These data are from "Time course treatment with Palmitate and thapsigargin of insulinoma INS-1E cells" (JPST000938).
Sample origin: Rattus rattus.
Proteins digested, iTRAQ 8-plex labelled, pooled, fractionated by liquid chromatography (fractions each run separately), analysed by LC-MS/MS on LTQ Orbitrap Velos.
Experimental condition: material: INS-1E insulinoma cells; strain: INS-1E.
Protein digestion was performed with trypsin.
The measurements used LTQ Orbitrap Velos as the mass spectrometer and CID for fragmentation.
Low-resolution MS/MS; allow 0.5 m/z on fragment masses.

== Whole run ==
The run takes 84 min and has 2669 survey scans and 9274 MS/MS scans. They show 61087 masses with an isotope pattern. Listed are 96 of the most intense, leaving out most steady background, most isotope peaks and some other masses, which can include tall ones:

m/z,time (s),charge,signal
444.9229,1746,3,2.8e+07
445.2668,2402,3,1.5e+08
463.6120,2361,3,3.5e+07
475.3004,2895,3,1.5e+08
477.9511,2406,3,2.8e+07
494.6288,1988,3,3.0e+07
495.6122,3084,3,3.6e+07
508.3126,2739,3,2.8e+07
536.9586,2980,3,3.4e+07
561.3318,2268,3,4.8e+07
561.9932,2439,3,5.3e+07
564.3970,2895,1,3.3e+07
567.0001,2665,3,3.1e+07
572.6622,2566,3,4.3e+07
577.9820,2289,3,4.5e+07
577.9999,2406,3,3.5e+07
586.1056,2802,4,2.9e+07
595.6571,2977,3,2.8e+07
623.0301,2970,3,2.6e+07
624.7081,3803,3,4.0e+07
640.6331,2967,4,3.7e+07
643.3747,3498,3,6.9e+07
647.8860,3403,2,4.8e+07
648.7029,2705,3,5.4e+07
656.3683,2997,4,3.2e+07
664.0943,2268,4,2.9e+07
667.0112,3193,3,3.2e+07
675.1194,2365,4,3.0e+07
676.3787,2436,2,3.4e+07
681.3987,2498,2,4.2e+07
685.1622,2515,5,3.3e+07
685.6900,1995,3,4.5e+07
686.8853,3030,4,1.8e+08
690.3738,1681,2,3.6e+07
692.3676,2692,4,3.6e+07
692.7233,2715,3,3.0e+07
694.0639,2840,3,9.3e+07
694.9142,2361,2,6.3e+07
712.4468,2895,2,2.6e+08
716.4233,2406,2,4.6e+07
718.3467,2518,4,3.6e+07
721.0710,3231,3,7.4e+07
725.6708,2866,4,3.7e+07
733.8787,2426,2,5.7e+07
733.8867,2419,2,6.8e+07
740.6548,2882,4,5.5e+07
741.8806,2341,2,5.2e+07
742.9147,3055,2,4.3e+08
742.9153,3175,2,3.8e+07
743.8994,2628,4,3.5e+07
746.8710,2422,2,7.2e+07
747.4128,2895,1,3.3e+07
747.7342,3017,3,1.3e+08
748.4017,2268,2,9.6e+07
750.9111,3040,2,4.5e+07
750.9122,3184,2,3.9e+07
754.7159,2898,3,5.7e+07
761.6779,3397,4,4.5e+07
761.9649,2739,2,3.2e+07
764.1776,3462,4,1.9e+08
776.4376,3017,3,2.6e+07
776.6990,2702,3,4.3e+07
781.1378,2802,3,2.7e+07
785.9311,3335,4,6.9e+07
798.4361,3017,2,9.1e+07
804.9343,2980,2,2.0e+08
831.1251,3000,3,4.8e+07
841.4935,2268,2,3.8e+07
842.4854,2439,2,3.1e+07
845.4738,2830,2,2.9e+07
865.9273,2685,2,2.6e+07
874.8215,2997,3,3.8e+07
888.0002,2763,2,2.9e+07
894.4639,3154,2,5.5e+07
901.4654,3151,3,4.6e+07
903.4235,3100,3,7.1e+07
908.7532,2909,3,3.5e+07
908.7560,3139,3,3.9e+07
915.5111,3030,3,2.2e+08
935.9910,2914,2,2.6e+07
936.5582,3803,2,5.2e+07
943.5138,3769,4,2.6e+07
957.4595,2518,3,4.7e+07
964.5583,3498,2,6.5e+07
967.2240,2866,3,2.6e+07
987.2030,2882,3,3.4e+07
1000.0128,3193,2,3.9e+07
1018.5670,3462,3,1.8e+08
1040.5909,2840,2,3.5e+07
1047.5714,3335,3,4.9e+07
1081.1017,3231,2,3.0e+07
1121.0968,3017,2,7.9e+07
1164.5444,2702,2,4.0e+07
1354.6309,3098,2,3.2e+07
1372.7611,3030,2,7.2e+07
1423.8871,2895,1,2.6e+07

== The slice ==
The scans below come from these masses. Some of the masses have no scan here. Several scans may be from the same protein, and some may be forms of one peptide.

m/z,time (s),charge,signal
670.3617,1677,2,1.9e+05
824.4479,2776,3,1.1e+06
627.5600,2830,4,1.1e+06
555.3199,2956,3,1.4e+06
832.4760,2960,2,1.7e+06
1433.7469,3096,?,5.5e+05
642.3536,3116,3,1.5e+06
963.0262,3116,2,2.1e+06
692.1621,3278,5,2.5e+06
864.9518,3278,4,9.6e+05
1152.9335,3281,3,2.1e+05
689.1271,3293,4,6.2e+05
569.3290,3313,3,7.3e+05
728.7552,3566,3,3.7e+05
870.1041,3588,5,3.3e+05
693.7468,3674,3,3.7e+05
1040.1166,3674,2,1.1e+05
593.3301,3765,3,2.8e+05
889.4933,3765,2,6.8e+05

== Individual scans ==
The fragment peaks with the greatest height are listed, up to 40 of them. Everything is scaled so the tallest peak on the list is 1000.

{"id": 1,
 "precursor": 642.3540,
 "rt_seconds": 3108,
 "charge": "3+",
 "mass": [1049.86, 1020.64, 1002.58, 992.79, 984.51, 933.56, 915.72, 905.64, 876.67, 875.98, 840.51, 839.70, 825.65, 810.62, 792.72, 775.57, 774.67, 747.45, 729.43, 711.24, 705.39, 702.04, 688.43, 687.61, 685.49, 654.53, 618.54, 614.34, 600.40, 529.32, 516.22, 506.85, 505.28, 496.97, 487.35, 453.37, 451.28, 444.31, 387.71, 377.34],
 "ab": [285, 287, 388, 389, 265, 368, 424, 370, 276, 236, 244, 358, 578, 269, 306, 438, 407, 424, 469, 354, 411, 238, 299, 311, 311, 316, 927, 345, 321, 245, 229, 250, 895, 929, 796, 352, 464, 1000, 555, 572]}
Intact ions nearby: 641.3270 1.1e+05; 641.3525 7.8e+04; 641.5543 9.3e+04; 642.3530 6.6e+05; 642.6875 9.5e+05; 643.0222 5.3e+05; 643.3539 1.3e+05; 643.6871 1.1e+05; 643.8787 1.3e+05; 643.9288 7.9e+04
Peaks accounted for:
377.34: y3
496.97: b7^2+
505.28: y4
618.54: y5 or b3
654.53: y12^2+ or b10^2+
702.04: b11-H2O^2+ or y13-H2O^2+
705.39: b4
711.24: y13^2+ or b11^2+
747.45: y6
792.72: b5
825.65: b13^2+
875.98: b14^2+
905.64: b6
933.56: y8
992.79: b7
1020.64: y9
1049.86: b8
Rank 1: [iTRAQ8plex]-SILSSLSGEELQTTR [very strong, 99%]
Protein: Family with sequence similarity 114, member A2 (Fam114a2, A0ABK0LAK6, Rattus norvegicus)

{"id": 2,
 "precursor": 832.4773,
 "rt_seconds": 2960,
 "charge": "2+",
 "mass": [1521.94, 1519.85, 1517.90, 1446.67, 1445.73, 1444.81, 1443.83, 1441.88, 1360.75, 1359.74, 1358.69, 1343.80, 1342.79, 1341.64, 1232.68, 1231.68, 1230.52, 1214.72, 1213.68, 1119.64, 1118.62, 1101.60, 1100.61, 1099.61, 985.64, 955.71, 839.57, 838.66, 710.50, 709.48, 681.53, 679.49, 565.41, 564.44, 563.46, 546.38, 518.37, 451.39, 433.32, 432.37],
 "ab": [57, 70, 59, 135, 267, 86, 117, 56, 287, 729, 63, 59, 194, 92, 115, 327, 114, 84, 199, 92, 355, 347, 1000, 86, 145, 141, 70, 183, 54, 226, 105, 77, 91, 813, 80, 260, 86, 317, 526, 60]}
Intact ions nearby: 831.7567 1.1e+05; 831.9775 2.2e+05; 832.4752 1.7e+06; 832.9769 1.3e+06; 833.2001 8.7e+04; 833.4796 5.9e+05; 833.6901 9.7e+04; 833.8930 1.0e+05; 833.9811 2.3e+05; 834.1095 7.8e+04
Peaks accounted for:
433.32: b1
451.39: y1
518.37: a2
546.38: b2
564.44: y2
565.41: y2 iso1
679.49: y3
681.53: a3
709.48: b3
710.50: b3 iso1
955.71: y5
985.64: b5
1100.61: b6
1101.60: b6 iso1
1118.62: y6
1119.64: y6 iso1
1213.68: b7
1231.68: y7
1232.68: y7 iso1
Rank 1: [iTRAQ8plex]-QLYEFDIK[iTRAQ8plex] [very strong, 99%]
Protein: N-acetylglucosamine-6-sulfatase (Gns, Q32KJ5, Rattus norvegicus)

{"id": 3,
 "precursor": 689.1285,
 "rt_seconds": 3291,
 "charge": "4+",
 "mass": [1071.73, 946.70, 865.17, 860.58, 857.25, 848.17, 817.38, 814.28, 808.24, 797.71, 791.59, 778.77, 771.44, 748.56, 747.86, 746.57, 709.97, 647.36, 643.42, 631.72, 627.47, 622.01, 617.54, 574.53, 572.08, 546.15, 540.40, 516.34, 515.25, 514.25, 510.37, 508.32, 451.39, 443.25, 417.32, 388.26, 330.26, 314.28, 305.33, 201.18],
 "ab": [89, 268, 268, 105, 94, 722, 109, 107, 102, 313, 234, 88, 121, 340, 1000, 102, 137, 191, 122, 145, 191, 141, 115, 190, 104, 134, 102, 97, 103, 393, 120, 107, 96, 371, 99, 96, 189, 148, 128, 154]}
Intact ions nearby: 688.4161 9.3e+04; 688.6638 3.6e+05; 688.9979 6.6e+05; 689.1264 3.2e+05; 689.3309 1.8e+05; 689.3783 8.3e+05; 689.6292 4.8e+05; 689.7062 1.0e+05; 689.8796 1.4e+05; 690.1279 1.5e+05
Peaks accounted for:
314.28: b3 or b6^2+
417.32: y3
443.25: b4
514.25: b5
515.25: b5 iso1
540.40: y6^2+
546.15: y4
627.47: b6
647.36: y5
709.97: y12^3+
747.86: y9^2+ or y13^3+
771.44: y14^3+
797.71: y10^2+
814.28: y15^3+
848.17: y11^2+
857.25: y16^3+
Rank 1: [Acetyl]-AAEEALK[iTRAQ8plex]TVDHYK[iTRAQ8plex]TEIER [very strong, 99%]
Protein: BICD cargo adaptor 1 (Bicd1, A0A8I5ZKI9, Rattus norvegicus)

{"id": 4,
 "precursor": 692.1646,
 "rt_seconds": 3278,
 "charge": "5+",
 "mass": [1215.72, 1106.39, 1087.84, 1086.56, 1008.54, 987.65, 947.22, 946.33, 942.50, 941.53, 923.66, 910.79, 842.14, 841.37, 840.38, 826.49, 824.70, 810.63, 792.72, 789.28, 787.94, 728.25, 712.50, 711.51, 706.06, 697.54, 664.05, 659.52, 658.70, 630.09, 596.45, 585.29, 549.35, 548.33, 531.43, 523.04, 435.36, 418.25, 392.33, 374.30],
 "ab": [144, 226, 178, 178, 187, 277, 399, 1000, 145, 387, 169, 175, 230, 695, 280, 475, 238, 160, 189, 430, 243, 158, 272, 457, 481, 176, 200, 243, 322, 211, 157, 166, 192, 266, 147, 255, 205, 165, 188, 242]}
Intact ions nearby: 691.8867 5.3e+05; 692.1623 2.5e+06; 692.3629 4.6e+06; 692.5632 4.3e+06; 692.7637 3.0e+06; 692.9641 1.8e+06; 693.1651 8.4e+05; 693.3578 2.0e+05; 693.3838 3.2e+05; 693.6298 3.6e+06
Peaks accounted for:
392.33: b1
435.36: y3
531.43: y4-NH3
548.33: y4
596.45: b3
697.54: b4
706.06: b10^2+
711.51: y5
712.50: y5 iso1
792.72: y12^2+
826.49: b5
840.38: y6
841.37: y13^2+
941.53: b6
942.50: b6 iso1
946.33: y15^2+
987.65: y7
1008.54: b23^3+
1086.56: y8
1215.72: y9
Rank 1: [iTRAQ8plex]-SFGTEDRPTDRPIPPRDEVFEYIIFR [very strong, 99%]
Protein: LSM14A mRNA processing body assembly factor (Lsm14a, A0A0G2JUK2, Rattus norvegicus)

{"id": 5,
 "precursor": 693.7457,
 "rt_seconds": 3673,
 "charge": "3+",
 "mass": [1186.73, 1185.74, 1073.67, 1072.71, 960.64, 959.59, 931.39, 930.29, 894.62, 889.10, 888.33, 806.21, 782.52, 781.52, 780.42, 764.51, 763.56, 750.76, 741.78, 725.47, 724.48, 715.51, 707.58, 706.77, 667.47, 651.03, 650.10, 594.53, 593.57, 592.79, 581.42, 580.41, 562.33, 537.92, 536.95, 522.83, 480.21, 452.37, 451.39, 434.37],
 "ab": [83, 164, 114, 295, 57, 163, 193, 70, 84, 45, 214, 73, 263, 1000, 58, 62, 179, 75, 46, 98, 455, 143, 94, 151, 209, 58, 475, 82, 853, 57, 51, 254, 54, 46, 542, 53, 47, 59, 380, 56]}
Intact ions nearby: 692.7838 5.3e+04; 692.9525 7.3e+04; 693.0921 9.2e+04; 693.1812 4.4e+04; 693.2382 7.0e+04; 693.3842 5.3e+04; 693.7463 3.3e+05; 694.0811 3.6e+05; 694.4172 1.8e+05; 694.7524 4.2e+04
Peaks accounted for:
451.39: y1
452.37: y1 iso1
536.95: b7^2+
562.33: y2-H2O
580.41: y2
581.42: y2 iso1
593.57: b8^2+
650.10: b9^2+
667.47: y3
715.51: b4
724.48: y4
725.47: y4 iso1
750.76: b12^2+
763.56: y5-H2O
781.52: y5
782.52: y5 iso1
806.21: b13-H2O^2+
894.62: y6
959.59: b6
960.64: b6 iso1
1072.71: b7
1073.67: b7 iso1
1185.74: b8
1186.73: b8 iso1
Rank 1: [iTRAQ8plex]-EAPLPFILLGGSEK[iTRAQ8plex] [very strong, 99%]
Protein: Rap guanine nucleotide exchange factor 2 (Rapgef2, F1M386, Rattus norvegicus)

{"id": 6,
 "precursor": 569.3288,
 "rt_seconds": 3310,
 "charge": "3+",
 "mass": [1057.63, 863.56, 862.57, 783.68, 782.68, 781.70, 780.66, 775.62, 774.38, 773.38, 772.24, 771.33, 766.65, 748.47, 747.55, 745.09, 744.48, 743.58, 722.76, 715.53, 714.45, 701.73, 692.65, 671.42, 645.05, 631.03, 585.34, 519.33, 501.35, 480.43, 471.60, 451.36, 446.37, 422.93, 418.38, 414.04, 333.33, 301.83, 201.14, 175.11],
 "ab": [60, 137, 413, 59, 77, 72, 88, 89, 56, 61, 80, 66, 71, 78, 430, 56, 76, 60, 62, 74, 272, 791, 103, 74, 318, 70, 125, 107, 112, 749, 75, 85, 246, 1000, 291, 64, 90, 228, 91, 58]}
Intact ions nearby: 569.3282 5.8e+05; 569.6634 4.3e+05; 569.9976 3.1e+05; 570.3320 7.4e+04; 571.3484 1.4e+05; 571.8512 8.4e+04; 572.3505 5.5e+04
Peaks accounted for:
175.11: y1
301.83: y5^2+
333.33: y3
418.38: b1
422.93: y7^2+
446.37: y4
480.43: y8^2+
501.35: b2-H2O
519.33: b2
585.34: y5-NH3 or y10-H2O^2+
631.03: b8^2+
645.05: y11^2+
747.55: b4
748.47: b4 iso1
766.65: b11^2+
862.57: b5
863.56: b5 iso1
1057.63: y9-NH3
Rank 1: [iTRAQ8plex]-LTLDDIERLASR [very strong, 99%]
Protein: Ubiquitin-like protein 4A (Ubl4a, B2GV38, Rattus norvegicus)

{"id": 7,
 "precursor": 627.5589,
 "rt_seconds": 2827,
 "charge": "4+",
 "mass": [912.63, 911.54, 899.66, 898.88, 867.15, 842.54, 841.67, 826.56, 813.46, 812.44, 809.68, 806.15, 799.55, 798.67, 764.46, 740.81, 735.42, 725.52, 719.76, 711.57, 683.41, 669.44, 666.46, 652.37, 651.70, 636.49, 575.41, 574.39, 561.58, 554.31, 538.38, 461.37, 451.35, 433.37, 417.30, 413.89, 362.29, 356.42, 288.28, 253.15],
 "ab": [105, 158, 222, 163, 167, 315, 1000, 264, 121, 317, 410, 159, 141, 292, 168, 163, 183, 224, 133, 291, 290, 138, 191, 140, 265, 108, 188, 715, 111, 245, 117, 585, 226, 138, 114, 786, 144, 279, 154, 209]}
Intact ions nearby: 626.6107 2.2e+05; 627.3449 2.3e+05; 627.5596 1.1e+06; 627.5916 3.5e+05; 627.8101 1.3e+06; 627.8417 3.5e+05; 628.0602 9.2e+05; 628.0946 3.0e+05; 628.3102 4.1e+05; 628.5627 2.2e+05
Peaks accounted for:
288.28: y2
356.42: b4^2+
362.29: b1
413.89: b5^2+
417.30: y3
433.37: a2
461.37: b2
554.31: y4
561.58: y13^3+
574.39: b3
575.41: b3 iso1
683.41: y5
711.57: y11^2+ or b4
725.52: b10^2+
812.44: y6
813.46: y6 iso1
826.56: b5
841.67: y13^2+
898.88: y14^2+
911.54: y7
912.63: y7 iso1
Rank 1: [iTRAQ8plex]-GVIHDPYSEFM[Oxidation]VEEHELR [very strong, 99%]
Protein: Gamma-tubulin complex component (Tubgcp2, A6HXD6, Rattus norvegicus)

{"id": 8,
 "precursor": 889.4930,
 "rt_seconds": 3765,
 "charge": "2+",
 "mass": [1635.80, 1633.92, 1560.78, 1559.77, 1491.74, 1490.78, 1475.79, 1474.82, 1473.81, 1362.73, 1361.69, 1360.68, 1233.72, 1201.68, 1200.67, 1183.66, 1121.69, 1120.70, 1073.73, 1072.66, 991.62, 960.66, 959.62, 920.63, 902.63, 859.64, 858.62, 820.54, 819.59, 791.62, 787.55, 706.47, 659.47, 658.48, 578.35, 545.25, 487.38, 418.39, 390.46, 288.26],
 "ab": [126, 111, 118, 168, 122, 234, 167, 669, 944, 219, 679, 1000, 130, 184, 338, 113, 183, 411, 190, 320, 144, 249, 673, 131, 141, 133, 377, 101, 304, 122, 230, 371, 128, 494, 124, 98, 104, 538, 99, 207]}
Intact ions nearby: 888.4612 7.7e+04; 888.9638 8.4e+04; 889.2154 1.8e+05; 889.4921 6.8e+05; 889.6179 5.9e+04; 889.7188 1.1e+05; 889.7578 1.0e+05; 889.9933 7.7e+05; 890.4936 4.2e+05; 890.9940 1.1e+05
Peaks accounted for:
288.26: y2
390.46: a1
418.39: b1
545.25: y4
578.35: b2
658.48: y5
659.47: y5 iso1
706.47: b3
787.55: y6
791.62: a4
819.59: b4
820.54: b4 iso1
858.62: y7
859.64: y7 iso1
902.63: b5-H2O
920.63: b5
959.62: y8
960.66: y8 iso1
991.62: b6
1072.66: y9
1073.73: y9 iso1
1120.70: b7
1121.69: b7 iso1
1183.66: y10-NH3
1200.67: y10
1201.68: y10 iso1
1233.72: b8
1360.68: y11
1361.69: y11 iso1
1473.81: b10-NH3
1474.82: b10-NH3 iso1
1490.78: b10
1491.74: b10 iso1
Rank 1: [iTRAQ8plex]-LC[Carbamidomethyl]QLTAELQELR [very strong, 99%]
Protein: Kinetochore protein Spc24 (Spc24, D4A1C5, Rattus norvegicus)

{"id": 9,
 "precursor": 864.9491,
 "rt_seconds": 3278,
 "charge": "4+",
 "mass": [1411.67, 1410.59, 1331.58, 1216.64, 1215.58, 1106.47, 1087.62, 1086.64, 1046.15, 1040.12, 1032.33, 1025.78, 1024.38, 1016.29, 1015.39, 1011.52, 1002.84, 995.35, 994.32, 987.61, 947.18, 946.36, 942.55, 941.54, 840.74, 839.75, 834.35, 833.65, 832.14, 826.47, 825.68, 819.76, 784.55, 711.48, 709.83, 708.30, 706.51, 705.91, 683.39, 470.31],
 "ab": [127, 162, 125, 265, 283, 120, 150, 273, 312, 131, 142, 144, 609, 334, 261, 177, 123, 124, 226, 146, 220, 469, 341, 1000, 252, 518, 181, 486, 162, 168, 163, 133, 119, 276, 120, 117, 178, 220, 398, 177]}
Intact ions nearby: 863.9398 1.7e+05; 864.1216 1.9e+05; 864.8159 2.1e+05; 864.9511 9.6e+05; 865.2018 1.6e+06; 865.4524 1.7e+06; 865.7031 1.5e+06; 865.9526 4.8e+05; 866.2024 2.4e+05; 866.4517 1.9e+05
The same neutral mass as scan 4, at another charge and at about the same time. The peaks in common include that scan's b5, b6, b10^2+, y5, y7, y8, y9 and y15^2+.
Peaks accounted for:
683.39: y16^3+
705.91: b10^2+
709.83: b16^3+
711.48: y5
826.47: b5
832.14: y13-H2O^2+
839.75: y20^3+
941.54: b6
942.55: b6 iso1
946.36: y15^2+
987.61: y7
1024.38: y16^2+
1046.15: b24^3+
1086.64: y8
1087.62: y8 iso1
1215.58: y9
1216.64: y9 iso1
1410.59: b10
1411.67: b10 iso1
Rank 1: [iTRAQ8plex]-SFGTEDRPTDRPIPPRDEVFEYIIFR [strong, 90%]
Protein: LSM14A mRNA processing body assembly factor (Lsm14a, A0A0G2JUK2, Rattus norvegicus)

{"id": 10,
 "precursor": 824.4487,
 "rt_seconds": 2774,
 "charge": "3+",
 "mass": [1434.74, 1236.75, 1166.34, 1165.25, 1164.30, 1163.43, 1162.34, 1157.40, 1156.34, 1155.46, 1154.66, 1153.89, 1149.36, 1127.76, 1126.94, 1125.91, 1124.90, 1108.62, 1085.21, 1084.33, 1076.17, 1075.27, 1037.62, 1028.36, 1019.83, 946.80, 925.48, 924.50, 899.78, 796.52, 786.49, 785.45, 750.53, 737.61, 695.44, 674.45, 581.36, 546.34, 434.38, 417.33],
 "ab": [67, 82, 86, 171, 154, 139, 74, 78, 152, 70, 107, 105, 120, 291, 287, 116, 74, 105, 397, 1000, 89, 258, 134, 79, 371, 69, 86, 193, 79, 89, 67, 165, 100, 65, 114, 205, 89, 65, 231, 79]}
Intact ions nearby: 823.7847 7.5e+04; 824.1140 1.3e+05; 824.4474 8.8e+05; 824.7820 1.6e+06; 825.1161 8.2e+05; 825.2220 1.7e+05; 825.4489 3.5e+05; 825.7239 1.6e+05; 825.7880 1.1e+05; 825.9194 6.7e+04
Peaks accounted for:
417.33: y3
434.38: b1
546.34: y4
581.36: b2
674.45: y5
695.44: b3
785.45: y6-H2O
796.52: b4
899.78: b10^2+
924.50: b5
925.48: b5 iso1
1019.83: y14^2+
1028.36: b12^2+
1037.62: b6
1084.33: b13^2+
1108.62: b7
1149.36: b14^2+
1236.75: b8
1434.74: y9
Rank 1: [iTRAQ8plex]-EFNTQLAQK[iTRAQ8plex]EQELER [very strong, 99%]
Protein: Golgin subfamily A member 4 (Golga4, Q5U4E6, Rattus norvegicus)

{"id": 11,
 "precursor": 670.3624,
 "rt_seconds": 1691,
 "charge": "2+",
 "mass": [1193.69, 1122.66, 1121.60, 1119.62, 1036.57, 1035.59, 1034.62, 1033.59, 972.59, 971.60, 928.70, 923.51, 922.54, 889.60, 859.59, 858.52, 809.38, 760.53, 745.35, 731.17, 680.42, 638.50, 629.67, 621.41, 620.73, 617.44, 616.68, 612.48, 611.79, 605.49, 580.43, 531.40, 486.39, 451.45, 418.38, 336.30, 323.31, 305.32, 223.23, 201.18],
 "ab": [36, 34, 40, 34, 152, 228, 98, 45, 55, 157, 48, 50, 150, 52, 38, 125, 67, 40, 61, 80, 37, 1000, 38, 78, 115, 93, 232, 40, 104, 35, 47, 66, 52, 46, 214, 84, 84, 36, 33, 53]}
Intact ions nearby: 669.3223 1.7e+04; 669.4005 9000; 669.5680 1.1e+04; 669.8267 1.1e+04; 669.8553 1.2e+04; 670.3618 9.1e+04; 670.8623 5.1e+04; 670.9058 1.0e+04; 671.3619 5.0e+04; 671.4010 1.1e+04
Peaks accounted for:
418.38: b1
531.40: b2
680.42: y5
809.38: y6
889.60: b5
922.54: y7
923.51: y7 iso1
Rank 1: [iTRAQ8plex]-LIETQM[Oxidation]ER [strong, 90%]
Protein: CCR4-NOT transcription complex, subunit 3 (Cnot3, D3ZUV9, Rattus norvegicus)

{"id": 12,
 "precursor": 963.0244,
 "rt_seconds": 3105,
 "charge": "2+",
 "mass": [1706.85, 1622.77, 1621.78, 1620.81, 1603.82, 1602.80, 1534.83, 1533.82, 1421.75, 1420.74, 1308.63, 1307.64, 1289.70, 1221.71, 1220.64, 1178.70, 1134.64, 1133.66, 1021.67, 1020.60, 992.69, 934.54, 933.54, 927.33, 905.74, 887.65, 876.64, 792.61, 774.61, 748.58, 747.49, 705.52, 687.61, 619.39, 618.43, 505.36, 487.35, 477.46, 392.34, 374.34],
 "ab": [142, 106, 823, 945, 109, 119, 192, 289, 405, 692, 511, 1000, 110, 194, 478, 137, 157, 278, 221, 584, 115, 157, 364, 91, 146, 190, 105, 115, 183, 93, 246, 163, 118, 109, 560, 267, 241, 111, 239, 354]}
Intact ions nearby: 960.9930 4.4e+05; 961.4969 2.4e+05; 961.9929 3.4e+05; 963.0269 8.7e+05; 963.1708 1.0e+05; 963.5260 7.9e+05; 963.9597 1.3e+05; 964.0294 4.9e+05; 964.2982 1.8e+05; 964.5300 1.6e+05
The same neutral mass as scan 1, at another charge and at about the same time. Recurring here: scan 1's b4, b5, b6, b7, y6, y8 and y9.
Peaks accounted for:
392.34: b1
477.46: a2
487.35: b2-H2O or y4-H2O
505.36: y4 or b2
618.43: y5 or b3
687.61: b4-H2O
705.52: b4
747.49: y6
748.58: y6 iso1
774.61: b5-H2O
792.61: b5
876.64: y7
887.65: b6-H2O
905.74: b6
933.54: y8
934.54: y8 iso1
992.69: b7
1020.60: y9
1021.67: y9 iso1
1133.66: y10
1134.64: y10 iso1
1178.70: b9
1220.64: y11
1221.71: y11 iso1
1289.70: b10-H2O or y12-H2O
1307.64: y12
1308.63: y12 iso1
1420.74: y13
1421.75: y13 iso1
1533.82: y14
1534.83: y14 iso1
Rank 1: [iTRAQ8plex]-SILSSLSGEELQTTR [very strong, 99%]
Protein: Family with sequence similarity 114, member A2 (Fam114a2, A0ABK0LAK6, Rattus norvegicus)

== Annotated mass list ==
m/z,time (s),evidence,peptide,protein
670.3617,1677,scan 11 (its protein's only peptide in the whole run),[iTRAQ8plex]-LIETQM[Oxidation]ER,Cnot3 (rests on one peptide)
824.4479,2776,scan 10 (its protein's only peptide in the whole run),[iTRAQ8plex]-EFNTQLAQK[iTRAQ8plex]EQELER,Golga4 (rests on one peptide)
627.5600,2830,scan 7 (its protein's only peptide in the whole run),[iTRAQ8plex]-GVIHDPYSEFM[Oxidation]VEEHELR,Tubgcp2 (rests on one peptide)
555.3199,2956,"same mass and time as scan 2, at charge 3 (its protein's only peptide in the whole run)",[iTRAQ8plex]-QLYEFDIK[iTRAQ8plex],Gns (rests on one peptide)
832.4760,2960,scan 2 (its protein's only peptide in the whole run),[iTRAQ8plex]-QLYEFDIK[iTRAQ8plex],Gns (rests on one peptide)
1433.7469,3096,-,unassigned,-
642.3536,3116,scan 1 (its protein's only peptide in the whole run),[iTRAQ8plex]-SILSSLSGEELQTTR,Fam114a2 (rests on one peptide)
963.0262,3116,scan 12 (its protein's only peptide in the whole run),[iTRAQ8plex]-SILSSLSGEELQTTR,Fam114a2 (rests on one peptide)
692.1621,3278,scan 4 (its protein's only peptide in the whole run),[iTRAQ8plex]-SFGTEDRPTDRPIPPRDEVFEYIIFR,Lsm14a (rests on one peptide)
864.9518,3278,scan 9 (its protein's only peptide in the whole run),[iTRAQ8plex]-SFGTEDRPTDRPIPPRDEVFEYIIFR,Lsm14a (rests on one peptide)
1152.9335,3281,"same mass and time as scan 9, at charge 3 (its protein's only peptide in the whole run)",[iTRAQ8plex]-SFGTEDRPTDRPIPPRDEVFEYIIFR,Lsm14a (rests on one peptide)
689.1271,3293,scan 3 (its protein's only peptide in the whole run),[Acetyl]-AAEEALK[iTRAQ8plex]TVDHYK[iTRAQ8plex]TEIER,Bicd1 (rests on one peptide)
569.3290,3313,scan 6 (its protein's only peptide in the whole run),[iTRAQ8plex]-LTLDDIERLASR,Ubl4a (rests on one peptide)
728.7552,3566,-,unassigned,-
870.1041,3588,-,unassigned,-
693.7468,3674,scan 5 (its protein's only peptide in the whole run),[iTRAQ8plex]-EAPLPFILLGGSEK[iTRAQ8plex],Rapgef2 (rests on one peptide)
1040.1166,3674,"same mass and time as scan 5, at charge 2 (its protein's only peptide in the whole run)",[iTRAQ8plex]-EAPLPFILLGGSEK[iTRAQ8plex],Rapgef2 (rests on one peptide)
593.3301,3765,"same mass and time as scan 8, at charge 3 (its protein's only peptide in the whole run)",[iTRAQ8plex]-LC[Carbamidomethyl]QLTAELQELR,Spc24 (rests on one peptide)
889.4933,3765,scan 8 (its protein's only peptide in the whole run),[iTRAQ8plex]-LC[Carbamidomethyl]QLTAELQELR,Spc24 (rests on one peptide)